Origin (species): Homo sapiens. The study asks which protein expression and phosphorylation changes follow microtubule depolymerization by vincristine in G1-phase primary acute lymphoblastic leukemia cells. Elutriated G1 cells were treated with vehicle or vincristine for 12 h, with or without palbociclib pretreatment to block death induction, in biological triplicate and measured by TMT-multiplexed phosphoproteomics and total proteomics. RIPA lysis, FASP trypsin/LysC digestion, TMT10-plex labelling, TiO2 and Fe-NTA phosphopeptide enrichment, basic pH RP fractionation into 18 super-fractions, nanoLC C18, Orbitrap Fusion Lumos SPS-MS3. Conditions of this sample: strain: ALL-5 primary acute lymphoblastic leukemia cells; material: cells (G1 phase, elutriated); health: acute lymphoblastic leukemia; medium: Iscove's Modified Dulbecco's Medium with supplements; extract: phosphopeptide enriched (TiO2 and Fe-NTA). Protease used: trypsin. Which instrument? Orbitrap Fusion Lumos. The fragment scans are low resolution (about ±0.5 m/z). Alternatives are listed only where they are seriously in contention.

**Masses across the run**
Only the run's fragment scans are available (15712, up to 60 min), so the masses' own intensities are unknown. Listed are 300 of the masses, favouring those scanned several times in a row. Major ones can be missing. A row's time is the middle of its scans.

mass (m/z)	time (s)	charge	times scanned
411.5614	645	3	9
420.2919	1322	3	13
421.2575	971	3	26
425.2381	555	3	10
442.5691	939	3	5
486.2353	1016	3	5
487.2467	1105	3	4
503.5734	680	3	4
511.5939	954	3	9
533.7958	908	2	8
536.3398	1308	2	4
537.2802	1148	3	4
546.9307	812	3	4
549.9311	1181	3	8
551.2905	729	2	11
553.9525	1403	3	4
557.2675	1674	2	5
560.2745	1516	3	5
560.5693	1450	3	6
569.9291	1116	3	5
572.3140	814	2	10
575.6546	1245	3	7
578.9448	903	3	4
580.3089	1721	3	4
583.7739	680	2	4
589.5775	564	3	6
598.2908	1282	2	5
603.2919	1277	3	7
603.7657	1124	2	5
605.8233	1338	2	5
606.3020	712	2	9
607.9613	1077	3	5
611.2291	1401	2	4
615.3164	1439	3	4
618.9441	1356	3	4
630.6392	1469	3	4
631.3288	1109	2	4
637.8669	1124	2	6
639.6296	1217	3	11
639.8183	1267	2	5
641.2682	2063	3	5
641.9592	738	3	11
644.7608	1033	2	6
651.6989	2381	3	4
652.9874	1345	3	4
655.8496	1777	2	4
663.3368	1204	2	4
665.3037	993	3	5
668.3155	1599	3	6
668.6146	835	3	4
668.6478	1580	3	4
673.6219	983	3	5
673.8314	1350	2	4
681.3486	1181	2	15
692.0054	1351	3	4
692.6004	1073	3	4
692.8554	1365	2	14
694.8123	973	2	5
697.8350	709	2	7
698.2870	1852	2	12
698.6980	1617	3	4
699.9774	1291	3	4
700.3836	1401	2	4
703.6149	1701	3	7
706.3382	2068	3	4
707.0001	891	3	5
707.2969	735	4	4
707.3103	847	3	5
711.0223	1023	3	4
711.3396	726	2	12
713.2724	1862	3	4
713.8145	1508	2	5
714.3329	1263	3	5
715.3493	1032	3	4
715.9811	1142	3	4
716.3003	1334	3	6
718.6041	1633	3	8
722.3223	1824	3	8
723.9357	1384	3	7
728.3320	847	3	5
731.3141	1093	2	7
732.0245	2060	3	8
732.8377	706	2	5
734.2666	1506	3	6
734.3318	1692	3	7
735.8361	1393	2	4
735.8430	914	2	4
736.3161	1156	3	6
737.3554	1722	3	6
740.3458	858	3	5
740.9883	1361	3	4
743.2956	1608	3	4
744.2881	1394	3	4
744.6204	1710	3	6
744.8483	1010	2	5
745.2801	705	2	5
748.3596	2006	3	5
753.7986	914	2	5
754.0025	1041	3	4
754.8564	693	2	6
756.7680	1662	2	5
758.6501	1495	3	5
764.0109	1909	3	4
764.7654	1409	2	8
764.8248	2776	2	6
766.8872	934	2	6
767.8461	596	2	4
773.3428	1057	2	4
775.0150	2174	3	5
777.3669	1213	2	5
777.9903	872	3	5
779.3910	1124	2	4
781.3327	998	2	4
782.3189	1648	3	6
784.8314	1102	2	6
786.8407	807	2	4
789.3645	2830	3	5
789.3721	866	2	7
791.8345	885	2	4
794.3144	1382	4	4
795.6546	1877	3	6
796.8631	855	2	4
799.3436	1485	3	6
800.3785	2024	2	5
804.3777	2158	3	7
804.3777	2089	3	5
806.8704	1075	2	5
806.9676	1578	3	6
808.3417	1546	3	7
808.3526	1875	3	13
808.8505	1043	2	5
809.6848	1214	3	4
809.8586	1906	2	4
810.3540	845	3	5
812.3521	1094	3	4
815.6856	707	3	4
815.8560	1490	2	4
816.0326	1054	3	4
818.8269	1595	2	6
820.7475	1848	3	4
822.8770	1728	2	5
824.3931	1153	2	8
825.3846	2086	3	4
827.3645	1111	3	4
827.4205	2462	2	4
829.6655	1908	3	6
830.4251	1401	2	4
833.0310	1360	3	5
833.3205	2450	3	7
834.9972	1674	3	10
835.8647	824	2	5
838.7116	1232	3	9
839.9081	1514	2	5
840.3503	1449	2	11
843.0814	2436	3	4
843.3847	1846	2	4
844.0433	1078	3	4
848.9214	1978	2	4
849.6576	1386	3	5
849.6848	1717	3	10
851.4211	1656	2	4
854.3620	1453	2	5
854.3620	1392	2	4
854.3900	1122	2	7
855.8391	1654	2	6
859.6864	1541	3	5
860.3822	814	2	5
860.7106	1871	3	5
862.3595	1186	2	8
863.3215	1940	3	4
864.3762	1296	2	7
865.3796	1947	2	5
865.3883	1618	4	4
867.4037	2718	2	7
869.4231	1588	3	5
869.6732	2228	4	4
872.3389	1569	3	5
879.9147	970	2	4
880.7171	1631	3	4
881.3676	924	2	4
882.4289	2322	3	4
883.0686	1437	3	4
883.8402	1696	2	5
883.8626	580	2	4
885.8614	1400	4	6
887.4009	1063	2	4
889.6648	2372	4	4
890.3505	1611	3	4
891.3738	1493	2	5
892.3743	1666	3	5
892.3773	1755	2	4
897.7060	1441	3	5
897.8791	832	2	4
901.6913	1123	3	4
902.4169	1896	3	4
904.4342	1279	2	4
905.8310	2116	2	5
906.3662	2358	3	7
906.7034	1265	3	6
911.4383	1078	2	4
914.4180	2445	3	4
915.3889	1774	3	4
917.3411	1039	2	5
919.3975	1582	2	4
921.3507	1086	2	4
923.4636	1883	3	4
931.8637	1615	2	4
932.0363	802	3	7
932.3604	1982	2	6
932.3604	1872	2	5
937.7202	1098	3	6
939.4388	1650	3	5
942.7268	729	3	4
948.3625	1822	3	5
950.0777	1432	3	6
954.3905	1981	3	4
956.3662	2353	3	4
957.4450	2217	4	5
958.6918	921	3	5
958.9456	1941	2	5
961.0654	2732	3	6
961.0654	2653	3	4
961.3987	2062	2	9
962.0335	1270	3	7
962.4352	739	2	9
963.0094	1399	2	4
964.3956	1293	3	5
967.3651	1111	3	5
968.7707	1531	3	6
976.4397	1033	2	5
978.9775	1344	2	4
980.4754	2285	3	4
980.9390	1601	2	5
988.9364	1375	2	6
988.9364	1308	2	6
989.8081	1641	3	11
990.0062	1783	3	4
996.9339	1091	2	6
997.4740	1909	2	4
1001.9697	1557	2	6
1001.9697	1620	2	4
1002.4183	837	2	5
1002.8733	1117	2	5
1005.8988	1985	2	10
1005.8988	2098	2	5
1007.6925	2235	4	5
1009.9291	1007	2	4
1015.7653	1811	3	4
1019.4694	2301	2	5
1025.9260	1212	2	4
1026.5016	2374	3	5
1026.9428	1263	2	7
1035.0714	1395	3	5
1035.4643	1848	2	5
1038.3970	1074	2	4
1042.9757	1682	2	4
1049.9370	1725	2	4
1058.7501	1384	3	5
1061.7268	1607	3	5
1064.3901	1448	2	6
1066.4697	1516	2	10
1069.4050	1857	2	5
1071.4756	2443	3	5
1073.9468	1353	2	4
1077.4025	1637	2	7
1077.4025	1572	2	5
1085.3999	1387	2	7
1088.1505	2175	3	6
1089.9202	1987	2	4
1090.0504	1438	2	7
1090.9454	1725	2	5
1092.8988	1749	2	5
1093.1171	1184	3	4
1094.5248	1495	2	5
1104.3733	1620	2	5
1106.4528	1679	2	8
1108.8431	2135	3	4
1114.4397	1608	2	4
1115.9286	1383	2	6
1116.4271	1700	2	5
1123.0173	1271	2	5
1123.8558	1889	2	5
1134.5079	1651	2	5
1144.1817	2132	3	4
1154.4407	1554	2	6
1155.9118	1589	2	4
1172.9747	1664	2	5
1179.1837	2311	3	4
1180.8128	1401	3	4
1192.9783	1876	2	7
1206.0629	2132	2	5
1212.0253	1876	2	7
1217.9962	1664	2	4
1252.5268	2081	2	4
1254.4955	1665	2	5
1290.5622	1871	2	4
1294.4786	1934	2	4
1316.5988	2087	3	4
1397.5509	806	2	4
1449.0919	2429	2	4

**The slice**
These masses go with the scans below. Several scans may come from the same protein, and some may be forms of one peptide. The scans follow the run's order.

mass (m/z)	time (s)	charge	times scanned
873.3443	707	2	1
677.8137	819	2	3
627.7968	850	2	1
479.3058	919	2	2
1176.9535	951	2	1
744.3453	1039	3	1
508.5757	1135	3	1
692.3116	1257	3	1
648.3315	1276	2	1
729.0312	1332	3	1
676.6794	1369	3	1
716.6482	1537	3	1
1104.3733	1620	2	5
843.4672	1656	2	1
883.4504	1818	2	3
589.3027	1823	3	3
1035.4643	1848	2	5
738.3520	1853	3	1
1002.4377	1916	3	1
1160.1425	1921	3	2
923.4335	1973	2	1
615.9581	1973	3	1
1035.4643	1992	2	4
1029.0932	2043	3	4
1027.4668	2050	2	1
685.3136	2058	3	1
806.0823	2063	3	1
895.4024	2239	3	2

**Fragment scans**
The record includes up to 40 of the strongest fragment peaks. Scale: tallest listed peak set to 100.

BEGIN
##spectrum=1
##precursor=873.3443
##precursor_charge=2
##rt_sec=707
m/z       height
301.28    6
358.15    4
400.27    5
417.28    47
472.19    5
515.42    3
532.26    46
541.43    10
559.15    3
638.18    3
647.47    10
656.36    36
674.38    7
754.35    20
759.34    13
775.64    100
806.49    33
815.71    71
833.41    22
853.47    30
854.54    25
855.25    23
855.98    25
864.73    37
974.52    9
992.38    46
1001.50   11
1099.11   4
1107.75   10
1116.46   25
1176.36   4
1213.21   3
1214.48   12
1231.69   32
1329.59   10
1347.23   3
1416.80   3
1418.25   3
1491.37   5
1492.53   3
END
Fragment assignments: 417.28 [y4], 532.26 [y5 +D], 647.47 [y6 +D], 992.38 [y9 +SEE], 1107.75 [y10 +D], 638.18 [y11 2+ +S[+79.9663]], 301.28 [b1 +[+229.1629]-A], 358.15 [b2 +G], 472.19 [b3 +N], 754.35 [b5 +S[+79.9663]D], 1214.48 [b9], 1329.59 [b10 +D], 400.27 [y4-NH3], 515.42 [y5-NH3], 759.34 [y7-NH3], 974.52 [y9-H2O], 1176.36 [y11-H3PO4], 674.38 [y13-H3PO4 2+], 541.43 [b4-H3PO4], 656.36 [b5-H3PO4], 1001.50 [b8-H3PO4], 1116.46 [b9-H3PO4], 1231.69 [b10-H3PO4], 1416.80 [b12-H3PO4], 864.73 [p-H2O 2+]
Candidate sequences:
#1 [+229.1629]-AGNS[+79.9663]DSEEDDANGR, 85%
#2 [+229.1629]-AGNSDS[+79.9663]EEDDANGR, 10%
The fragments leave the site open.

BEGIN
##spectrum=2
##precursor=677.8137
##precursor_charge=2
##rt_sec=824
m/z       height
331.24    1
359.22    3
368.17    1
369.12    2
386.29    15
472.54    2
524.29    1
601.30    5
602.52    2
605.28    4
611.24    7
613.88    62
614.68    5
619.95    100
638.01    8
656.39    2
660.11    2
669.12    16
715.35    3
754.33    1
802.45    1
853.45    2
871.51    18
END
Fragment assignments: 386.29 [y3 +PNR], 359.22 [b1 +[+229.1629]-E], 601.30 [b3 +IE], 715.35 [b4 +N], 802.45 [b5 +S], 656.39 [y6-H3PO4], 871.51 [b6-H3PO4], 331.24 [a1], 669.12 [p-H2O 2+]
Candidate sequences:
#1 [+229.1629]-EIENSS[+79.9663]PNR, 98%

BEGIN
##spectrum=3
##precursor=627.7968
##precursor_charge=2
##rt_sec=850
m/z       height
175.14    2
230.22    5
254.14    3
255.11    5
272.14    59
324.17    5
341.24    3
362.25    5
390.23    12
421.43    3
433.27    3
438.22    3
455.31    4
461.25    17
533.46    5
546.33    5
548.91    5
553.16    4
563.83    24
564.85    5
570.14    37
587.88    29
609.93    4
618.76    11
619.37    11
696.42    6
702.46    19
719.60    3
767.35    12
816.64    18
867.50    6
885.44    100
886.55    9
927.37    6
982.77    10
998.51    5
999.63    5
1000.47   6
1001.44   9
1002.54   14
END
Fragment assignments: 175.14 [y1 +R], 272.14 [y2 +P], 553.16 [y4 +NS[+79.9663]], 390.23 [b1 +[+229.1629]-C[+57.0215]], 461.25 [b2 +A], 702.46 [b4 +LQ], 816.64 [b5 +N], 254.14 [y2-H2O], 255.11 [y2-NH3], 341.24 [y3-H3PO4], 455.31 [y4-H3PO4], 696.42 [y6-H3PO4], 767.35 [y7-H3PO4], 885.44 [b6-H3PO4], 362.25 [a1], 546.33 [a3], 618.76 [p-H2O 2+], 886.55 [b6-H3PO4 13C]
Candidate sequences:
#1 [+229.1629]-C[+57.0215]ALQNS[+79.9663]PR, 99%

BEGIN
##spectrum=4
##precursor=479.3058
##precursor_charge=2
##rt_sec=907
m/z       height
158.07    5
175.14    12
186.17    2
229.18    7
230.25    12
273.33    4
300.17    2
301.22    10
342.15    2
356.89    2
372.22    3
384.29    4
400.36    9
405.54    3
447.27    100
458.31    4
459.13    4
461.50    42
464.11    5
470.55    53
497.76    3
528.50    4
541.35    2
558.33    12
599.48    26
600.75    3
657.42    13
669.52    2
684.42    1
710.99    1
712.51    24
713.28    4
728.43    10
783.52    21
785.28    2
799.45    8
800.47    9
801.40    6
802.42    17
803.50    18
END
Fragment assignments: 175.14 [y1 +R], 558.33 [y6], 657.42 [y7 +V], 301.22 [b1 +[+229.1629]-A], 400.36 [b2 +V], 528.50 [b4 +AG], 599.48 [b5 +A], 712.51 [b6 +I], 783.52 [b7 +A], 158.07 [y1-NH3], 229.18 [y2-NH3], 342.15 [y3-NH3], 541.35 [y6-NH3], 273.33 [a1], 372.22 [a2], 470.55 [p-H2O 2+]
Candidate sequences:
#1 [+229.1629]-AVAGAIAR, 98%

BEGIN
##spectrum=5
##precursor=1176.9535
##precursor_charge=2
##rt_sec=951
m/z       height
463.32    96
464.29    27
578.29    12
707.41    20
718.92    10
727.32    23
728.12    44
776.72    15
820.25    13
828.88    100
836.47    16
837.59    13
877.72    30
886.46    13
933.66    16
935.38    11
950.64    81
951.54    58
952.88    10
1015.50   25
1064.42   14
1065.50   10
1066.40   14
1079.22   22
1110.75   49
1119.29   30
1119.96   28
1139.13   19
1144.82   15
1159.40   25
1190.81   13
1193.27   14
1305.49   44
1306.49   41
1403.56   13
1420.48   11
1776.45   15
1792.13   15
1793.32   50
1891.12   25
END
Fragment assignments: 950.64 [y5], 1793.32 [y12], 727.32 [b4], 1159.40 [b8], 1403.56 [b10 +ED], 1305.49 [b10-H3PO4], 951.54 [y5 13C], 1306.49 [b10-H3PO4 13C]
Candidate sequences:
#1 [+229.1629]-DQSS[+79.9663]MEDGEDT[+79.9663]P[+15.9949]VT[+79.9663]K[+229.1629], 25%
#2 [+229.1629]-DQS[+79.9663]SM[+15.9949]EDGEDT[+79.9663]PVT[+79.9663]K[+229.1629], 25%
#3 [+229.1629]-DQSS[+79.9663]M[+15.9949]EDGEDT[+79.9663]PVT[+79.9663]K[+229.1629], 20%
#4 [+229.1629]-DQS[+79.9663]S[+79.9663]M[+15.9949]EDGEDT[+79.9663]PVTK[+229.1629], 5%
#5 other, 25%
The fragments leave the site open.

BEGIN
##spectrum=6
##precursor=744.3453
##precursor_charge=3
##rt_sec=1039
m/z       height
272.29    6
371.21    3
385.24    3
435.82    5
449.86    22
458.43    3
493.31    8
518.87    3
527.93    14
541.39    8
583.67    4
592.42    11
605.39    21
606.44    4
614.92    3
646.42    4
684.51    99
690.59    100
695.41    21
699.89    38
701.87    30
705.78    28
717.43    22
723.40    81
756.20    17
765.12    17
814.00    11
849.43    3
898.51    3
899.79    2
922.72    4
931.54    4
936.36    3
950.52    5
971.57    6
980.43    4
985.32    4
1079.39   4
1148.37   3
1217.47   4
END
Fragment assignments: 272.29 [y2 +PR], 371.21 [y3 +V], 458.43 [y4 +S], 605.39 [y5 +M[+15.9949]], 849.43 [y7 +ED], 950.52 [y8 +T], 1079.39 [y9 +E], 385.24 [b5 2+], 898.51 [b6 +E], 449.86 [b6 2+], 493.31 [b7 2+ +S], 756.20 [b11 2+], 814.00 [b12 2+ +D], 614.92 [y10-H2O 2+], 527.93 [b8-H3PO4 2+], 592.42 [b9-H3PO4 2+], 765.12 [b12-H3PO4 2+], 931.54 [b15-H3PO4 2+], 971.57 [b15-H2O 2+], 606.44 [y5 13C]
Candidate sequences:
#1 [+229.1629]-RLAAQESS[+79.9663]ETEDM[+15.9949]SVPR, 95%
#2 [+229.1629]-RLAAQES[+79.9663]SETEDM[+15.9949]SVPR, 5%
The fragments leave the site open.

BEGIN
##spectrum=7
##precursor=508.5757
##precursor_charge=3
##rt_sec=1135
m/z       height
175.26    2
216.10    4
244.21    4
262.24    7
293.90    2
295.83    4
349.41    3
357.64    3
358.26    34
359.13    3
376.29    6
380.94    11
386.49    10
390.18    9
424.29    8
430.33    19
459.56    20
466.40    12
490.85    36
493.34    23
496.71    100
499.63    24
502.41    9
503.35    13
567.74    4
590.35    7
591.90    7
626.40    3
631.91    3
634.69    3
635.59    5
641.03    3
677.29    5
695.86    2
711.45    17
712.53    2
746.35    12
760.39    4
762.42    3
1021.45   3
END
Fragment assignments: 175.26 [y1 +R], 262.24 [y2 +S], 390.18 [y3 +Q], 503.35 [y4 +L], 746.35 [y5 +Y[+79.9663]], 424.29 [y6 2+ +T], 430.33 [b2 +[+229.1629]-TV], 590.35 [b3 +C[+57.0215]], 677.29 [b4 +S], 1021.45 [b6 +TY[+79.9663]], 567.74 [b7 2+ +L], 631.91 [b8 2+ +Q], 244.21 [y2-H2O], 760.39 [b5-H2O], 380.94 [b5-H2O 2+], 502.41 [b6-H2O 2+]
Candidate sequences:
#1 [+229.1629]-TVC[+57.0215]STY[+79.9663]LQSR, 60%
#2 [+229.1629]-TVC[+57.0215]ST[+79.9663]YLQSR, 25%
#3 [+229.1629]-TVC[+57.0215]S[+79.9663]TYLQSR, 10%
The fragments leave the site open.

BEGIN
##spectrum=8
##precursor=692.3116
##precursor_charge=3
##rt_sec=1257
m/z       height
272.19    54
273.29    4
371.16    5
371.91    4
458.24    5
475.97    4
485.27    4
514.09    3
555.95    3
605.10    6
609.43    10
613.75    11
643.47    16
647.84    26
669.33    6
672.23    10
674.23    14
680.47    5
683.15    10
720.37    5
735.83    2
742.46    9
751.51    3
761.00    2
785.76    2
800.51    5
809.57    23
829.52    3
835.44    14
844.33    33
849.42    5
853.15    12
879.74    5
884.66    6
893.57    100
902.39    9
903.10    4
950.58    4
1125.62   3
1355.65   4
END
Relative to scan 6, the neutral mass is about 156.10 Da lighter. Recurring here: that scan's y2, y3, y4, y7 and y8. Moved by the same mass, divided by the ion's charge: that scan's b6 to 742.46 (b5 here), b12 2+ to 735.83 (b11 2+ here).
Fragment assignments: 272.19 [y2 +PR], 371.16 [y3 +V], 458.24 [y4 +S], 720.37 [y6 +DM[+15.9949]], 849.42 [y7 +E], 950.58 [y8 +T], 475.97 [y8 2+], 485.27 [b3 +[+229.1629]-LAA], 742.46 [b5 +QE], 829.52 [b6 +S], 1125.62 [b8 +S[+79.9663]E], 613.75 [b9 2+ +T], 1355.65 [b10 +E], 735.83 [b11 2+ +D], 809.57 [b12 2+ +M[+15.9949]], 853.15 [b13 2+ +S], 683.15 [y12-H3PO4 2+], 669.33 [b10-H2O 2+], 800.51 [b12-H2O 2+], 844.33 [b13-H2O 2+], 893.57 [b14-H2O 2+], 902.39 [b14 2+ or b15-H3PO4 2+]
Candidate sequences:
#1 [+229.1629]-LAAQESS[+79.9663]ETEDM[+15.9949]SVPR, 80%
#2 [+229.1629]-LAAQES[+79.9663]SETEDM[+15.9949]SVPR, 15%
The fragments leave the site open.

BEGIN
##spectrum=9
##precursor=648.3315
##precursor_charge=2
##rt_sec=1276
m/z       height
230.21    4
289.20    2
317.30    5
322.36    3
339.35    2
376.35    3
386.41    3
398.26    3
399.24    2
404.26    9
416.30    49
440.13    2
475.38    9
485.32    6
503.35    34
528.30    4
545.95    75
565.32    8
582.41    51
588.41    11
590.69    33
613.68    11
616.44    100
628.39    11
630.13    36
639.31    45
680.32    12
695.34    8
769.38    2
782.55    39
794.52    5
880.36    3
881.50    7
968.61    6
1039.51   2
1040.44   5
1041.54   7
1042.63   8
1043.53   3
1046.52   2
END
Fragment assignments: 416.30 [y4], 680.32 [y6 +PS[+79.9663]], 317.30 [b1 +[+229.1629]-S], 404.26 [b2 +S], 503.35 [b3 +V], 616.44 [b4 +L], 880.36 [b6 +PS[+79.9663]], 398.26 [y4-H2O], 565.32 [y5-H2O], 582.41 [y6-H3PO4], 695.34 [y7-H3PO4], 794.52 [y8-H3PO4], 881.50 [y9-H3PO4], 386.41 [b2-H2O], 782.55 [b6-H3PO4], 1046.52 [b8-H2O], 289.20 [a1], 376.35 [a2], 475.38 [a3], 588.41 [a4], 639.31 [p-H2O 2+]
Candidate sequences:
#1 [+229.1629]-SSVLPS[+79.9663]PSGR, 99%

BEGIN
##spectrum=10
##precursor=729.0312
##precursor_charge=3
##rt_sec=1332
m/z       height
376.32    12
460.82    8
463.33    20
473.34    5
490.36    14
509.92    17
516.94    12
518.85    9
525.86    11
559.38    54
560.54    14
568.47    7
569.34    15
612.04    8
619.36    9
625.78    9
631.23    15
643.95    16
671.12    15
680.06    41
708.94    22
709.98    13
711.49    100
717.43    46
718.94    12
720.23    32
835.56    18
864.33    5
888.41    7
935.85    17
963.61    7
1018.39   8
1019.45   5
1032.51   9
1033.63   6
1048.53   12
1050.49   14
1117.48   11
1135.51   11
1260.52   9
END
Fragment assignments: 376.32 [y1 +K[+229.1629]], 490.36 [y2 +N], 619.36 [y3 +E], 835.56 [y5 +TD], 963.61 [y6 +Q], 1050.49 [y7 +S], 525.86 [y7 2+], 625.78 [y9 2+ +TV], 864.33 [b6], 518.85 [b8 2+ +AT], 1135.51 [b9 +V], 568.47 [b9 2+], 612.04 [b10 2+ +S], 473.34 [y2-NH3], 1032.51 [y7-H2O], 509.92 [b8-H2O 2+], 559.38 [b9-H2O 2+]
Candidate sequences:
#1 [+229.1629]-AVAS[+79.9663]PEATVSQTDENK[+229.1629], 99%

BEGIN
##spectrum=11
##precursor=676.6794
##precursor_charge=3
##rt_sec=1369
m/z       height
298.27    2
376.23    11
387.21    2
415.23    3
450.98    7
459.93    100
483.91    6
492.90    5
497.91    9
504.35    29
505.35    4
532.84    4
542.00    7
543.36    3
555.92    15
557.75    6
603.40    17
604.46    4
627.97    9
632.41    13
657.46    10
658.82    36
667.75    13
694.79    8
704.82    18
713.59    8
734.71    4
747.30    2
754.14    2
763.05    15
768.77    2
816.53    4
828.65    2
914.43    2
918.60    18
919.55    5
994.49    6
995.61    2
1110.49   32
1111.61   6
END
Fragment assignments: 376.23 [y1 +K[+229.1629]], 504.35 [y2 +Q], 603.40 [y3 +V], 918.60 [y6 +PSM], 459.93 [y6 2+], 557.75 [y8 2+ +PV], 747.30 [b6], 914.43 [b7 +S[+79.9663]], 1110.49 [b9 +PV], 555.92 [b9 2+], 713.59 [b12 2+ +PSM], 763.05 [b13 2+ +V], 816.53 [b7-H3PO4], 994.49 [b8-NH3], 632.41 [a5 or y9-H2O 2+], 505.35 [y2 13C], 919.55 [y6 13C], 995.61 [b8-NH3 13C], 1111.61 [b9 13C]
Candidate sequences:
#1 [+229.1629]-SAQGSSS[+79.9663]PVPSMVQK[+229.1629], 80%
#2 [+229.1629]-SAQGS[+79.9663]SSPVPSMVQK[+229.1629], 5%
#3 [+229.1629]-SAQGSS[+79.9663]SPVPSMVQK[+229.1629], 5%
The fragments leave the site open.

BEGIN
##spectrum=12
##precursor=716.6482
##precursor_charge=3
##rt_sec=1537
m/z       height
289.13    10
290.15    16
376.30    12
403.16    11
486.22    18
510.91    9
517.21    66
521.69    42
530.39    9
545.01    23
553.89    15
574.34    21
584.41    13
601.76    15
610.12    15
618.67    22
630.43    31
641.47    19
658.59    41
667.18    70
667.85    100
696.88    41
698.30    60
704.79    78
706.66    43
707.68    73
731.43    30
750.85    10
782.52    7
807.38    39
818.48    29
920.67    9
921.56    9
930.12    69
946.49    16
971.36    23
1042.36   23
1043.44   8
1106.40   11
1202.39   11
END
Fragment assignments: 290.15 [y2 +DR], 403.16 [y3 +I], 517.21 [y4 +N], 630.43 [y5 +L], 731.43 [y6 +T], 818.48 [y7 +S], 946.49 [y8 +Q], 1106.40 [y9 +C[+57.0215]], 553.89 [y9 2+], 971.36 [b6], 486.22 [b6 2+], 1042.36 [b7 +A], 521.69 [b7 2+], 1202.39 [b8 +C[+57.0215]], 601.76 [b8 2+], 930.12 [b14 2+], 782.52 [y13-H2O 2+], 584.41 [b4-H3PO4], 750.85 [b11-H2O 2+], 807.38 [b12-H2O 2+], 1043.44 [b7 13C]
Candidate sequences:
#1 [+229.1629]-GS[+79.9663]LDC[+57.0215]EAC[+57.0215]QSTLNIDR, 99%

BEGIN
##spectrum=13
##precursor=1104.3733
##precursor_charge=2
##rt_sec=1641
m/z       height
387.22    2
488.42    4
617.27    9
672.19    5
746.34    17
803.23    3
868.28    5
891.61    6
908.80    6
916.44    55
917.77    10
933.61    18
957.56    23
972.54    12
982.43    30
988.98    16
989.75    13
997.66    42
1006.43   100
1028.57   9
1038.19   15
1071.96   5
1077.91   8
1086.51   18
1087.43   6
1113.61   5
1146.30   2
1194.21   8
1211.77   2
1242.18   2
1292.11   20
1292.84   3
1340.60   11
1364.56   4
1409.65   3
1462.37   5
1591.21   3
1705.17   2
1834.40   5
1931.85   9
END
Fragment assignments: none made
Candidate sequences: none found

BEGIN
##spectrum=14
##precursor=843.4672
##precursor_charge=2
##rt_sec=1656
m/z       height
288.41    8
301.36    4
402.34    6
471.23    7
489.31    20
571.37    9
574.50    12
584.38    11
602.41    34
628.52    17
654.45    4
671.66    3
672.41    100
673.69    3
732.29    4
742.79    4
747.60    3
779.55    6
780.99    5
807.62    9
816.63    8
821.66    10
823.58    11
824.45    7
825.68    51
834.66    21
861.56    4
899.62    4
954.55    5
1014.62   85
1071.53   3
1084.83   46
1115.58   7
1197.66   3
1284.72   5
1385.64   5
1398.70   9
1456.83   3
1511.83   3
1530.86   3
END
Fragment assignments: 288.41 [y2 +LR], 571.37 [y5 +PGE], 672.41 [y6 +T], 1084.83 [y10], 1197.66 [y11 +L], 1284.72 [y12 +S], 1385.64 [y13 +T], 301.36 [b1 +[+229.1629]-A], 402.34 [b2 +T], 489.31 [b3 +S], 602.41 [b4 +L], 899.62 [b7 +PSL], 1014.62 [b8 +D], 1115.58 [b9 +T], 1398.70 [b12 +PGE], 1511.83 [b13 +L], 654.45 [y6-H2O], 471.23 [b3-H2O], 584.38 [b4-H2O], 574.50 [a4], 834.66 [p-H2O 2+]
Candidate sequences:
#1 [+229.1629]-ATSLPSLDTPGELR, 99%

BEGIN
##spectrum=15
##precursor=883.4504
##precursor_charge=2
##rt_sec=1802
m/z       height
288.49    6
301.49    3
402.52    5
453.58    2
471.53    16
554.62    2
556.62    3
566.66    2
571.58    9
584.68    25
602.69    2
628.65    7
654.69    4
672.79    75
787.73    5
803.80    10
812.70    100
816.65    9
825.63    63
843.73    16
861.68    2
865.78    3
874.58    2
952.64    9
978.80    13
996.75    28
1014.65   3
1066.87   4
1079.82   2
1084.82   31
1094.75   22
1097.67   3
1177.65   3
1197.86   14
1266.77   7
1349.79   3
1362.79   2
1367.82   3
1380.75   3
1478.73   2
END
Against scan 14, the neutral mass is about 79.97 Da heavier. Recurring here: that scan's b1, b2, y2, y5, y6, y10 and y11. Moved by the same mass: scan 14's b8 to 1094.75.
Fragment assignments: 288.49 [y2 +LR], 571.58 [y5 +PGE], 672.79 [y6 +T], 787.73 [y7 +D], 1084.82 [y10 +PSL], 1197.86 [y11 +L], 301.49 [b1 +[+229.1629]-A], 402.52 [b2 +T], 1094.75 [b8], 1349.79 [b11 +TPG], 554.62 [y5-NH3], 1266.77 [y12-H3PO4], 1367.82 [y13-H3PO4], 471.53 [b3-H3PO4], 584.68 [b4-H3PO4], 996.75 [b8-H3PO4]
Candidate sequences:
#1 [+229.1629]-ATS[+79.9663]LPSLDTPGELR, 85%
#2 [+229.1629]-ATSLPS[+79.9663]LDTPGELR, 10%
The fragments leave the site open.

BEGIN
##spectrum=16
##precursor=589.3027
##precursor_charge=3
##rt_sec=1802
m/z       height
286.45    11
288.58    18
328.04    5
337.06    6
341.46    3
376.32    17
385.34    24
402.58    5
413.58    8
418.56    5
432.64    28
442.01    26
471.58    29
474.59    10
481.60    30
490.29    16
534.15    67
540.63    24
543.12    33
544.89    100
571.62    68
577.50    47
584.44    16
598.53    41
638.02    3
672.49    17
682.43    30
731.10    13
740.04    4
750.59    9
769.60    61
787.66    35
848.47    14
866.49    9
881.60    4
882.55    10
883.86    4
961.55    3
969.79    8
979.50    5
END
Same neutral mass as scan 15, in a different charge state and at about the same time. Shared peaks include that scan's b2, y2, y5, y6 and y7.
Fragment assignments: 288.58 [y2 +LR], 474.59 [y4 +GE], 571.62 [y5 +P], 286.45 [y5 2+], 672.49 [y6 +T], 337.06 [y6 2+], 787.66 [y7 +D], 543.12 [y10 2+ +PSL], 402.58 [b2 +[+229.1629]-AT], 682.43 [b4 +S[+79.9663]L], 866.49 [b6 +PS], 598.53 [b9 2+ +LDT], 740.04 [b12 2+ +PGE], 969.79 [y9-H2O], 471.58 [b3-H3PO4], 881.60 [b7-H3PO4], 481.60 [b7-H2O 2+], 638.02 [b10-H2O 2+], 731.10 [b12-H2O 2+]
Candidate sequences:
#1 [+229.1629]-ATS[+79.9663]LPSLDTPGELR, 80%
#2 [+229.1629]-AT[+79.9663]SLPSLDTPGELR, 20%
The fragments leave the site open.

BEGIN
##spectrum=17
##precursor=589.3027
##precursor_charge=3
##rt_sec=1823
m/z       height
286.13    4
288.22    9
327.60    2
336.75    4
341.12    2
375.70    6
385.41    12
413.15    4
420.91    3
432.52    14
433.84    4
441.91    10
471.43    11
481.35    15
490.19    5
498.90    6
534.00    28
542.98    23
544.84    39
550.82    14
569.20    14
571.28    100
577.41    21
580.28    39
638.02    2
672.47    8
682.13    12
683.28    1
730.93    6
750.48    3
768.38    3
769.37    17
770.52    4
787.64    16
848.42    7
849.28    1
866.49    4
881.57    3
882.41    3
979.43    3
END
Same neutral mass as scan 15, in a different charge state and at about the same time. Shared peaks include scan 15's y2, y5 and y6.
Fragment assignments: 288.22 [y2 +LR], 571.28 [y5 +PGE], 286.13 [y5 2+], 672.47 [y6 +T], 336.75 [y6 2+], 542.98 [y10 2+], 569.20 [b3 +[+229.1629]-ATS[+79.9663]], 866.49 [b6 +LPS], 979.43 [b7 +L], 490.19 [b7 2+], 769.37 [y7-H2O], 882.41 [y8-H2O], 534.00 [y10-H2O 2+], 471.43 [b3-H3PO4], 768.38 [b6-H3PO4], 848.42 [b6-H2O], 881.57 [b7-H3PO4], 481.35 [b7-H2O 2+], 498.90 [b8-H3PO4 2+], 730.93 [b12-H2O 2+], 787.64 [b13-H2O 2+ or y7], 770.52 [y7-H2O 13C], 849.28 [b6-H2O 13C]
Candidate sequences:
#1 [+229.1629]-ATS[+79.9663]LPSLDTPGELR, 70%
#2 [+229.1629]-AT[+79.9663]SLPSLDTPGELR, 30%
The fragments leave the site open.

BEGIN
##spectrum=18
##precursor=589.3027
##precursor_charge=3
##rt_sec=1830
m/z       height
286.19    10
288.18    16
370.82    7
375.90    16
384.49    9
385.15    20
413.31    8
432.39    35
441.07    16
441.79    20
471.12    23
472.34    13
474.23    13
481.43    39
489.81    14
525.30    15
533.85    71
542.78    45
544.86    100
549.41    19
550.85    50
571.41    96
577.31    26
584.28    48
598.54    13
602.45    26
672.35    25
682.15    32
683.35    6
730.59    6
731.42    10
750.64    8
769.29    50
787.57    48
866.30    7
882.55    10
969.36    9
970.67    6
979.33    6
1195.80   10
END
Same neutral mass as scan 15, in a different charge state and at about the same time. Shared peaks include scan 15's y2, y5 and y6.
Fragment assignments: 288.18 [y2 +LR], 474.23 [y4 +GE], 571.41 [y5 +P], 286.19 [y5 2+], 672.35 [y6 +T], 542.78 [y10 2+], 682.15 [b4], 866.30 [b6 +PS], 979.33 [b7 +L], 1195.80 [b9 +DT], 598.54 [b9 2+], 970.67 [y9-NH3], 471.12 [b3-H3PO4], 584.28 [b4-H3PO4], 481.43 [b7-H2O 2+], 549.41 [b9-H3PO4 2+], 787.57 [y7 or b13-H2O 2+]
Candidate sequences:
#1 [+229.1629]-ATS[+79.9663]LPSLDTPGELR, 65%
#2 [+229.1629]-AT[+79.9663]SLPSLDTPGELR, 25%
#3 [+229.1629]-ATSLPS[+79.9663]LDTPGELR, 10%
The fragments leave the site open.

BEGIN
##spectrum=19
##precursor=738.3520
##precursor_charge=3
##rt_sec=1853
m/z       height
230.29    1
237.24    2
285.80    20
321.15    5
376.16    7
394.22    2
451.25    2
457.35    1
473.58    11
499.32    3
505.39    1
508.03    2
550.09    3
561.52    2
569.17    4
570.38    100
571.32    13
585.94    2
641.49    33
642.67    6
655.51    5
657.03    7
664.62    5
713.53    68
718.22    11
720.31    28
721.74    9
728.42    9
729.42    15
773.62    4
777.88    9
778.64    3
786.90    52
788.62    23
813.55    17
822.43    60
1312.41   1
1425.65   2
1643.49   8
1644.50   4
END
Fragment assignments: 376.16 [y1 +K[+229.1629]], 473.58 [y2 +P], 570.38 [y3 +P], 285.80 [y3 2+], 641.49 [y4 +A], 321.15 [y4 2+], 788.62 [y5 +F], 1312.41 [b9], 657.03 [b9 2+], 1425.65 [b10 +L], 713.53 [b10 2+], 786.90 [b11 2+ +F], 1643.49 [b12 +A], 822.43 [b12 2+], 499.32 [y7-H2O 2+], 664.62 [b10-H3PO4 2+], 777.88 [b11-H2O 2+], 773.62 [b12-H3PO4 2+], 813.55 [b12-H2O 2+], 571.32 [y3 13C], 642.67 [y4 13C], 1644.50 [b12 13C]
Candidate sequences:
#1 [+229.1629]-T[+79.9663]PSDDEEDNLFAPPK[+229.1629], 50%
#2 [+229.1629]-TPS[+79.9663]DDEEDNLFAPPK[+229.1629], 50%
The fragments leave the site open.

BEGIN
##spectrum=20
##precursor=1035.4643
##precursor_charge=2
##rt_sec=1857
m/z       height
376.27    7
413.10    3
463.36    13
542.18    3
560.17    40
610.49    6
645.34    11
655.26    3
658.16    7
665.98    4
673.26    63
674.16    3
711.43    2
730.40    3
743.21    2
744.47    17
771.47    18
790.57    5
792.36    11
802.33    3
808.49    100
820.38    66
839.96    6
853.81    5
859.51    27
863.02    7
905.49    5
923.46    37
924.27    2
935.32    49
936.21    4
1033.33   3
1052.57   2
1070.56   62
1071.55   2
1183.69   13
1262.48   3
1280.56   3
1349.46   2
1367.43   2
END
Fragment assignments: 376.27 [y1 +K[+229.1629]], 808.49 [y4 +REM[+15.9949]], 863.02 [y12 2+], 792.36 [b7], 923.46 [b8 +M], 1262.48 [b11 +IPE], 790.57 [y4-H2O], 905.49 [b8-H2O], 924.27 [b8 13C]
Candidate sequences:
#1 [+42.0106]-MGDEMDAMIPEREM[+15.9949]K[+229.1629], 25%
#2 [+42.0106]-M[+15.9949]GDEMDAMIPEREMK[+229.1629], 25%
#3 [+42.0106]-MGDEMDAM[+15.9949]IPEREMK[+229.1629], 20%
#4 [+42.0106]-MGDEM[+15.9949]DAMIPEREMK[+229.1629], 15%
The fragments leave the site open.

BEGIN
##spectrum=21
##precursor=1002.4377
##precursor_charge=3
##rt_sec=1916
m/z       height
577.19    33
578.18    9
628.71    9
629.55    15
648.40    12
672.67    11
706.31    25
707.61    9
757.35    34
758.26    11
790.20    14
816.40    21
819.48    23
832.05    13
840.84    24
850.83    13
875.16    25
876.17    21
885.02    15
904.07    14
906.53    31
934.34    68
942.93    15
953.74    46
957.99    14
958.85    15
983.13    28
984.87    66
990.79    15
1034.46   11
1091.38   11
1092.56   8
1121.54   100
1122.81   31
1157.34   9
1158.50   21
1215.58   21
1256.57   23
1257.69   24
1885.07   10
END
Fragment assignments: 577.19 [y5], 706.31 [y6 +E], 819.48 [y7 +L], 906.53 [y8 +S], 1034.46 [y9 +Q], 1121.54 [y10 +S], 832.05 [y15 2+], 1157.34 [b7], 1256.57 [b8 +V], 942.93 [b14 2+], 840.84 [b12-H2O 2+], 934.34 [b14-H2O 2+], 578.18 [y5 13C]
Candidate sequences:
#1 [+229.1629]-YYEDLDEVSS[+79.9663]TSSVSQSLESEDAR, 45%
#2 [+229.1629]-YYEDLDEVSSTS[+79.9663]SVSQSLESEDAR, 15%
#3 [+229.1629]-YYEDLDEVS[+79.9663]STSSVSQSLESEDAR, 10%
#4 [+229.1629]-YYEDLDEVSST[+79.9663]SSVSQSLESEDAR, 10%
#5 other, 20%
The fragments leave the site open.

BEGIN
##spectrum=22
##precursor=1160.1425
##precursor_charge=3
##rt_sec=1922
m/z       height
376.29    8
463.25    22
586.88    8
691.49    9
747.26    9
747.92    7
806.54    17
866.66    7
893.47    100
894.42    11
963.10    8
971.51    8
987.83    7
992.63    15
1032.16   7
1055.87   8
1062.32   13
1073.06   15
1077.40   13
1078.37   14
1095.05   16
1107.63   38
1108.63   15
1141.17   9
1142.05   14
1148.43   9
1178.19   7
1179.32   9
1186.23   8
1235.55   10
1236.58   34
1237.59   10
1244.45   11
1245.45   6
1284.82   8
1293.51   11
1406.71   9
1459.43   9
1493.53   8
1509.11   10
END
Fragment assignments: 376.29 [y1 +K[+229.1629]], 463.25 [y2 +S], 691.49 [y4 +DL], 806.54 [y5 +D], 893.47 [y6 +S], 992.63 [y7 +V], 1107.63 [y8 +D], 1236.58 [y9 +E], 1406.71 [y11 +GI], 1493.53 [y12 +S], 866.66 [y14 2+ +S[+79.9663]A], 747.26 [b4], 1077.40 [b7 +TDN], 1235.55 [b9 +TG], 1186.23 [b19 2+], 1293.51 [b21 2+ +DV], 1055.87 [y17-H2O 2+], 1142.05 [y19-H2O 2+], 987.83 [b16-H3PO4 2+], 1073.06 [b18-H3PO4 2+], 1459.43 [b25-H3PO4 2+], 894.42 [y6 13C], 1108.63 [y8 13C], 1237.59 [y9 13C]
Candidate sequences:
#1 [+229.1629]-QQTC[+57.0215]TDNTGDS[+79.9663]DDS[+79.9663]ASGIEDVSDDLSK[+229.1629], 40%
#2 [+229.1629]-QQTC[+57.0215]TDNTGDS[+79.9663]DDSAS[+79.9663]GIEDVSDDLSK[+229.1629], 25%
#3 [+229.1629]-QQTC[+57.0215]TDNTGDSDDS[+79.9663]AS[+79.9663]GIEDVSDDLSK[+229.1629], 15%
#4 other, 20%
The fragments leave the site open.

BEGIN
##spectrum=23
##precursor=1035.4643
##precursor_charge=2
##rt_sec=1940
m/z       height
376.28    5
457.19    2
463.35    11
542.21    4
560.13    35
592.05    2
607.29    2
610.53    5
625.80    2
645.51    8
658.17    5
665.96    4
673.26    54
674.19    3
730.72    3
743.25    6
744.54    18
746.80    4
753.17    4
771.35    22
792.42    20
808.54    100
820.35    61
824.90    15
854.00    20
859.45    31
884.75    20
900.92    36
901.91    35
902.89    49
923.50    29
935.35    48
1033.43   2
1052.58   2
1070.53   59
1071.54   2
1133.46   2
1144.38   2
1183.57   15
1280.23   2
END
Fragment assignments: 376.28 [y1 +K[+229.1629]], 792.42 [y4 +REM], 1052.58 [b9], 854.00 [y12-H2O 2+], 457.19 [b4-H2O]
Candidate sequences:
#1 [+42.0106]-MGDEMDAM[+15.9949]IPEREMK[+229.1629], 20%
#2 [+42.0106]-M[+15.9949]GDEMDAMIPEREMK[+229.1629], 20%
#3 [+42.0106]-MGDEM[+15.9949]DAMIPEREMK[+229.1629], 10%
#4 [+42.0106]-MGDEMDAMIPEREM[+15.9949]K[+229.1629], 10%
#5 other, 40%
The fragments leave the site open.

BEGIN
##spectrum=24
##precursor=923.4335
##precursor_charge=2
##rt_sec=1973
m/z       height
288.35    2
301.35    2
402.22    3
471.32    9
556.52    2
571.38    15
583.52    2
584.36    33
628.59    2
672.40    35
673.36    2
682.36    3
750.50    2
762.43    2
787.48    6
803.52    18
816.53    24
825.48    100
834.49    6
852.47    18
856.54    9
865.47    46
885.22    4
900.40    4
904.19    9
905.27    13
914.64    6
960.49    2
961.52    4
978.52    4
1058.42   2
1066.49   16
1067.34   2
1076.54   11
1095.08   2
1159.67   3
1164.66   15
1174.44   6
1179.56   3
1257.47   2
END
Relative to scan 15, this peptide measures about 79.97 Da heavier. Shared peaks include that scan's b2, y2, y5, y6 and y7. Shifted by that mass: that scan's b8 to 1174.44, y10 to 1164.66.
Fragment assignments: 288.35 [y2 +LR], 571.38 [y5 +PGE], 672.40 [y6 +T], 787.48 [y7 +D], 900.40 [y8 +L], 1164.66 [y10 +PS[+79.9663]], 402.22 [b2 +[+229.1629]-AT], 682.36 [b4 +S[+79.9663]L], 1174.44 [b8], 1066.49 [y10-H3PO4], 1179.56 [y11-H3PO4], 471.32 [b3-H3PO4], 584.36 [b4-H3PO4], 762.43 [b5-NH3], 961.52 [b7-H3PO4], 1076.54 [b8-H3PO4], 914.64 [p-H2O 2+], 673.36 [y6 13C], 1067.34 [y10-H3PO4 13C]
Candidate sequences:
#1 [+229.1629]-ATS[+79.9663]LPS[+79.9663]LDTPGELR, 95%

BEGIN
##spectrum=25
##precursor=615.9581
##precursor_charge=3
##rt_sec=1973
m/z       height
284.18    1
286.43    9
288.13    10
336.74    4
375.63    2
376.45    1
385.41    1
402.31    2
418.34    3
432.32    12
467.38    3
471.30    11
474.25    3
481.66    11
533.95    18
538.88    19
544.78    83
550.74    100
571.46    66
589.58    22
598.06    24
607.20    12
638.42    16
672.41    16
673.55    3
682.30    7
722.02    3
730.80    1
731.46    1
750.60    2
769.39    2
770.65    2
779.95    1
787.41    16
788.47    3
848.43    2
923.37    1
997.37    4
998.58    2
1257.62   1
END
The same neutral mass as scan 24, in a different charge state and at about the same time. The peaks in common include that scan's b2, b4, y2, y5, y6 and y7.
Fragment assignments: 288.13 [y2 +LR], 474.25 [y4 +GE], 571.46 [y5 +P], 286.43 [y5 2+], 672.41 [y6 +T], 336.74 [y6 2+], 787.41 [y7 +D], 402.31 [b2 +[+229.1629]-AT], 682.30 [b4 +S[+79.9663]L], 638.42 [b9 2+], 769.39 [y7-H2O], 533.95 [y10-H3PO4 2+], 471.30 [b3-H3PO4], 848.43 [b6-H3PO4], 481.66 [b7-H3PO4 2+], 538.88 [b8-H3PO4 2+], 589.58 [b9-H3PO4 2+], 673.55 [y6 13C], 788.47 [y7 13C]
Candidate sequences:
#1 [+229.1629]-ATS[+79.9663]LPS[+79.9663]LDTPGELR, 95%

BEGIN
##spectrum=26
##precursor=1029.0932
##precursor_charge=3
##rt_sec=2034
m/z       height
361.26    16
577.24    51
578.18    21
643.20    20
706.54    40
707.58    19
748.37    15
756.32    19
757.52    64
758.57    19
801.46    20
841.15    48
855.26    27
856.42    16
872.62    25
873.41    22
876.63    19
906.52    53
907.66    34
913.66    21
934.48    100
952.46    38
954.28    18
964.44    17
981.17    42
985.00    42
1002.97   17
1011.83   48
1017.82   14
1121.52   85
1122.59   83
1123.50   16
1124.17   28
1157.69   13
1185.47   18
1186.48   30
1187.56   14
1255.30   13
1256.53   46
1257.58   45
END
Fragment assignments: 361.26 [y3 +DAR], 577.24 [y5 +SE], 706.54 [y6 +E], 906.52 [y8 +SL], 1121.52 [y10 +SQ], 913.66 [b5], 1157.69 [b7 +DE], 1256.53 [b8 +V], 1255.30 [b19 2+], 841.15 [b12-H2O 2+], 578.18 [y5 13C], 707.58 [y6 13C], 907.66 [y8 13C], 1257.58 [b8 13C]
Candidate sequences:
#1 [+229.1629]-YYEDLDEVSS[+79.9663]TSS[+79.9663]VSQSLESEDAR, 20%
#2 [+229.1629]-YYEDLDEVSS[+79.9663]TS[+79.9663]SVSQSLESEDAR, 20%
#3 [+229.1629]-YYEDLDEVS[+79.9663]STSS[+79.9663]VSQSLESEDAR, 10%
#4 [+229.1629]-YYEDLDEVS[+79.9663]STS[+79.9663]SVSQSLESEDAR, 10%
#5 other, 40%
The fragments leave the site open.

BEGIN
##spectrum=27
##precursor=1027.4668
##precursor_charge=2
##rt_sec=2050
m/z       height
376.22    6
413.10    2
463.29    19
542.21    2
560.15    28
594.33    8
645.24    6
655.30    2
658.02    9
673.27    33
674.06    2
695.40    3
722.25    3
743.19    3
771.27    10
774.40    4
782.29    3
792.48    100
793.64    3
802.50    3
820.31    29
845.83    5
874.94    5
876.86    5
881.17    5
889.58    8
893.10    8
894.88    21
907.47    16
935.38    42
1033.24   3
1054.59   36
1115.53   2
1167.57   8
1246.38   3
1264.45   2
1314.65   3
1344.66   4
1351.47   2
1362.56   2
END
Fragment assignments: 376.22 [y1 +K[+229.1629]], 792.48 [y4 +REM], 1115.53 [b10-H2O], 793.64 [y4 13C]
Candidate sequences:
#1 [+42.0106]-MGDEMDAMIPEREMK[+229.1629], 60%
#2 other, 40%

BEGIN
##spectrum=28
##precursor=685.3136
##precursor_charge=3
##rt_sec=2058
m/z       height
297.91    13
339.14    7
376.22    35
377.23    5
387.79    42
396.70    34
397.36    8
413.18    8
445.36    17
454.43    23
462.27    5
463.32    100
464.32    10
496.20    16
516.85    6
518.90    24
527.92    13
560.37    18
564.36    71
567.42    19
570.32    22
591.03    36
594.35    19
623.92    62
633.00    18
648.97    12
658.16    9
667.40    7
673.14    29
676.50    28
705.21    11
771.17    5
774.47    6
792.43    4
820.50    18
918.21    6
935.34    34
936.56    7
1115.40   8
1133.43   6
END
Fragment assignments: 376.22 [y1 +K[+229.1629]], 667.40 [y9 2+], 445.36 [y9 3+], 570.32 [y12 3+ +EMD], 396.70 [b7 2+], 462.27 [b8 2+ +M], 518.90 [b9 2+ +I], 1133.43 [b10 +P], 567.42 [b10 2+], 387.79 [b7-H2O 2+], 1115.40 [b10-H2O], 377.23 [y1 13C]
Candidate sequences:
#1 [+42.0106]-MGDEMDAMIPEREMK[+229.1629], 90%

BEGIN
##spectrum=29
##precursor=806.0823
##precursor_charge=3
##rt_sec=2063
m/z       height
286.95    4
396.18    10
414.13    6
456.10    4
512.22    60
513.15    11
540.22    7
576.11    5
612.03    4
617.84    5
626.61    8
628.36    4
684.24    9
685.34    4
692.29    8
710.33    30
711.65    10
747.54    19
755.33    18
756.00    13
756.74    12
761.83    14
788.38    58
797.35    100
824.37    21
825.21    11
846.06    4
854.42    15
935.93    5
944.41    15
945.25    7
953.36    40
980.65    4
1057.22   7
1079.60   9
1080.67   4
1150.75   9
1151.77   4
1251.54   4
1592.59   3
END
Fragment assignments: 286.95 [y2 +TS[+79.9663]], 512.22 [y5 +PGA], 710.33 [y7 +PT], 824.37 [y8 +N], 980.65 [b7], 1079.60 [b8 +V], 1150.75 [b9 +A], 626.61 [b10 2+ +T], 747.54 [b12 2+ +QN], 797.35 [b13 2+ +V], 854.42 [b14 2+ +N], 953.36 [b16 2+ +PT], 414.13 [y5-H3PO4], 692.29 [y7-H2O], 788.38 [b13-H2O 2+], 944.41 [b16-H2O 2+], 513.15 [y5 13C], 825.21 [y8 13C], 1080.67 [b8 13C], 1151.77 [b9 13C]
Candidate sequences:
#1 [+229.1629]-IIEVAPQVATQNVNPTPGATS[+79.9663], 75%
#2 [+229.1629]-IIEVAPQVATQNVNPTPGAT[+79.9663]S, 20%
The fragments leave the site open.

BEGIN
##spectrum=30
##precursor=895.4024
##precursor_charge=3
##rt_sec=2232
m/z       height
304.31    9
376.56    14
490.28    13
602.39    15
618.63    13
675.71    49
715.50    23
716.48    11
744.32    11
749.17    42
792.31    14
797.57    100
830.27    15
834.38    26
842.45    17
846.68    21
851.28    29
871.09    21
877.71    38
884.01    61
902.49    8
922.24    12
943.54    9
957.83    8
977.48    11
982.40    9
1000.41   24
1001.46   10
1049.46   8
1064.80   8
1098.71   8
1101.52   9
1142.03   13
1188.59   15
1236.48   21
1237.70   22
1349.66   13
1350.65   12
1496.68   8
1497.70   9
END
Fragment assignments: 304.31 [y2 +ER], 490.28 [y4 +SV], 842.45 [y7 +GS[+79.9663]Q], 943.54 [y8 +T], 1000.41 [y9 +G], 1101.52 [y10 +T], 1188.59 [y11 +S], 602.39 [b4], 715.50 [b5 +L], 977.48 [b7 +FD], 1064.80 [b8 +S], 1236.48 [b10 +GD], 1349.66 [b11 +I], 675.71 [b11 2+], 1496.68 [b12 +F], 749.17 [b12 2+], 792.31 [b13 2+ +S], 922.24 [b16 2+ +TGT], 744.32 [y7-H3PO4], 902.49 [y9-H3PO4], 982.40 [y9-H2O], 1237.70 [y12-H3PO4], 1049.46 [b19-H3PO4 2+], 716.48 [b5 13C], 1001.46 [y9 13C], 1350.65 [b11 13C], 1497.70 [b12 13C]
Candidate sequences:
#1 [+229.1629]-GEADLFDSGDIFSTGTGS[+79.9663]QSVER, 60%
#2 [+229.1629]-GEADLFDSGDIFSTGTGSQS[+79.9663]VER, 35%
The fragments leave the site open.

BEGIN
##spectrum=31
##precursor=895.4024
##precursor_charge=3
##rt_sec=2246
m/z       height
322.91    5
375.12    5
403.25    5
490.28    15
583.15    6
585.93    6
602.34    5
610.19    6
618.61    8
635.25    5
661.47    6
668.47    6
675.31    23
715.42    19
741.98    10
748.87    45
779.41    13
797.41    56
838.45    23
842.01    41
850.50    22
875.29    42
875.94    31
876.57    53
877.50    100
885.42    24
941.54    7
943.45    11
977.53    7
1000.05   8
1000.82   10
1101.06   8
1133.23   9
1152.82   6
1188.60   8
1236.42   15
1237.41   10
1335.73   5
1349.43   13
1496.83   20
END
Fragment assignments: 403.25 [y3 +VER], 490.28 [y4 +S], 618.61 [y5 +Q], 842.01 [y7 +GS[+79.9663]], 943.45 [y8 +T], 1188.60 [y11 +STG], 1335.73 [y12 +F], 668.47 [y12 2+], 602.34 [b4], 715.42 [b5 +L], 977.53 [b7 +FD], 1236.42 [b10 +SGD], 675.31 [b11 2+ +I], 1496.83 [b12 +F], 748.87 [b12 2+], 585.93 [y11-H2O 2+], 941.54 [b17-H2O 2+], 1237.41 [b10 13C]
Candidate sequences:
#1 [+229.1629]-GEADLFDSGDIFSTGTGS[+79.9663]QSVER, 50%
#2 [+229.1629]-GEADLFDSGDIFSTGT[+79.9663]GSQSVER, 20%
#3 [+229.1629]-GEADLFDSGDIFSTGTGSQS[+79.9663]VER, 15%
The fragments leave the site open.

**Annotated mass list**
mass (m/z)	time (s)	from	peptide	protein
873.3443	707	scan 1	[+229.1629]-AGNS[+79.9663]DSEEDDANGR (site uncertain)	WASHC2A (or a close relative)
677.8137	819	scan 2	[+229.1629]-EIENSS[+79.9663]PNR	TUT4
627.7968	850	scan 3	[+229.1629]-C[+57.0215]ALQNS[+79.9663]PR	TUT4
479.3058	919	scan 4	[+229.1629]-AVAGAIAR	DOK3
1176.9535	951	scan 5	[+229.1629]-DQSS[+79.9663]MEDGEDT[+79.9663]P[+15.9949]VT[+79.9663]K[+229.1629] (only a guess)	DENND5A, if the peptide is right
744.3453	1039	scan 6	[+229.1629]-RLAAQESS[+79.9663]ETEDM[+15.9949]SVPR (site uncertain)	WASHC2A
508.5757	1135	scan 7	[+229.1629]-TVC[+57.0215]STY[+79.9663]LQSR (site uncertain)	HIPK3
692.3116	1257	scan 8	[+229.1629]-LAAQESS[+79.9663]ETEDM[+15.9949]SVPR (site uncertain)	WASHC2A
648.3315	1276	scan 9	[+229.1629]-SSVLPS[+79.9663]PSGR	NUP214
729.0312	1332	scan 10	[+229.1629]-AVAS[+79.9663]PEATVSQTDENK[+229.1629]	WASHC2A (or a close relative)
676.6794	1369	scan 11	[+229.1629]-SAQGSSS[+79.9663]PVPSMVQK[+229.1629] (site uncertain)	NUP214
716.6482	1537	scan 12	[+229.1629]-GS[+79.9663]LDC[+57.0215]EAC[+57.0215]QSTLNIDR	HIPK3
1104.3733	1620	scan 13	not assigned	-
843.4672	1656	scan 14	[+229.1629]-ATSLPSLDTPGELR	DOK3
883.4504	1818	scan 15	[+229.1629]-ATS[+79.9663]LPSLDTPGELR (site uncertain)	DOK3
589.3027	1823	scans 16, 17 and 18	[+229.1629]-ATS[+79.9663]LPSLDTPGELR (site uncertain)	DOK3
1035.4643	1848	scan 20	[+42.0106]-MGDEMDAMIPEREM[+15.9949]K[+229.1629] (site uncertain)	NUP214
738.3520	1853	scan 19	[+229.1629]-T[+79.9663]PSDDEEDNLFAPPK[+229.1629] (site uncertain)	WASHC2A (or a close relative)
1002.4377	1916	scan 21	[+229.1629]-YYEDLDEVSS[+79.9663]TSSVSQSLESEDAR (only a guess)	NUP214, if the peptide is right
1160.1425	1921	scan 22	[+229.1629]-QQTC[+57.0215]TDNTGDS[+79.9663]DDS[+79.9663]ASGIEDVSDDLSK[+229.1629] (only a guess)	TUT4, if the peptide is right
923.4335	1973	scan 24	[+229.1629]-ATS[+79.9663]LPS[+79.9663]LDTPGELR	DOK3
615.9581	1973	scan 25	[+229.1629]-ATS[+79.9663]LPS[+79.9663]LDTPGELR	DOK3
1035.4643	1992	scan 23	[+42.0106]-MGDEMDAM[+15.9949]IPEREMK[+229.1629] (only a guess)	NUP214, if the peptide is right
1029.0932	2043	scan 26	[+229.1629]-YYEDLDEVSS[+79.9663]TSS[+79.9663]VSQSLESEDAR (only a guess)	NUP214, if the peptide is right
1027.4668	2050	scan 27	[+42.0106]-MGDEMDAMIPEREMK[+229.1629] (uncertain)	NUP214, if the peptide is right
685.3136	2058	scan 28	[+42.0106]-MGDEMDAMIPEREMK[+229.1629]	NUP214
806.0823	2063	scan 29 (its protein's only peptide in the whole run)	[+229.1629]-IIEVAPQVATQNVNPTPGATS[+79.9663] (site uncertain)	SEPHS1 (rests on one peptide)
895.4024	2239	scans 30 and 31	[+229.1629]-GEADLFDSGDIFSTGTGS[+79.9663]QSVER (site uncertain)	WASHC2A (or a close relative)

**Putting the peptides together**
- Scans 1, 6, 8, 10, 19, 30 and 31: 6 peptides of WASH complex subunit 2A (WASHC2A, Q641Q2). These scans cover residues 155-168, 331-345, 495-510, 1047-1063 and 1125-1147 of its 1341 residues. 4 of the peptides could also come from a close relative.
- Scans 2 and 3: 2 peptides of Terminal uridylyltransferase 4 (TUT4, Q5TAX3). These scans cover residues 44-52 and 204-211 of its 1644 residues. Scan 22 may belong here too.
- Scans 4, 14, 15, 16, 17, 18, 24 and 25: 2 peptides of Docking protein 3 (DOK3, Q7L591). These scans cover residues 302-309 and 328-341 of its 496 residues.
- Scans 7 and 12: 2 peptides of Homeodomain-interacting protein kinase 3 (HIPK3, Q9H422). These scans cover residues 354-363 and 892-907 of its 1215 residues.
- Scans 9, 11, 20 and 28: 3 peptides of Nuclear pore complex protein Nup214 (NUP214, P35658). These scans cover residues 1-15 and 641-665 of its 2090 residues. Scans 21, 23, 26 and 27 may belong here too.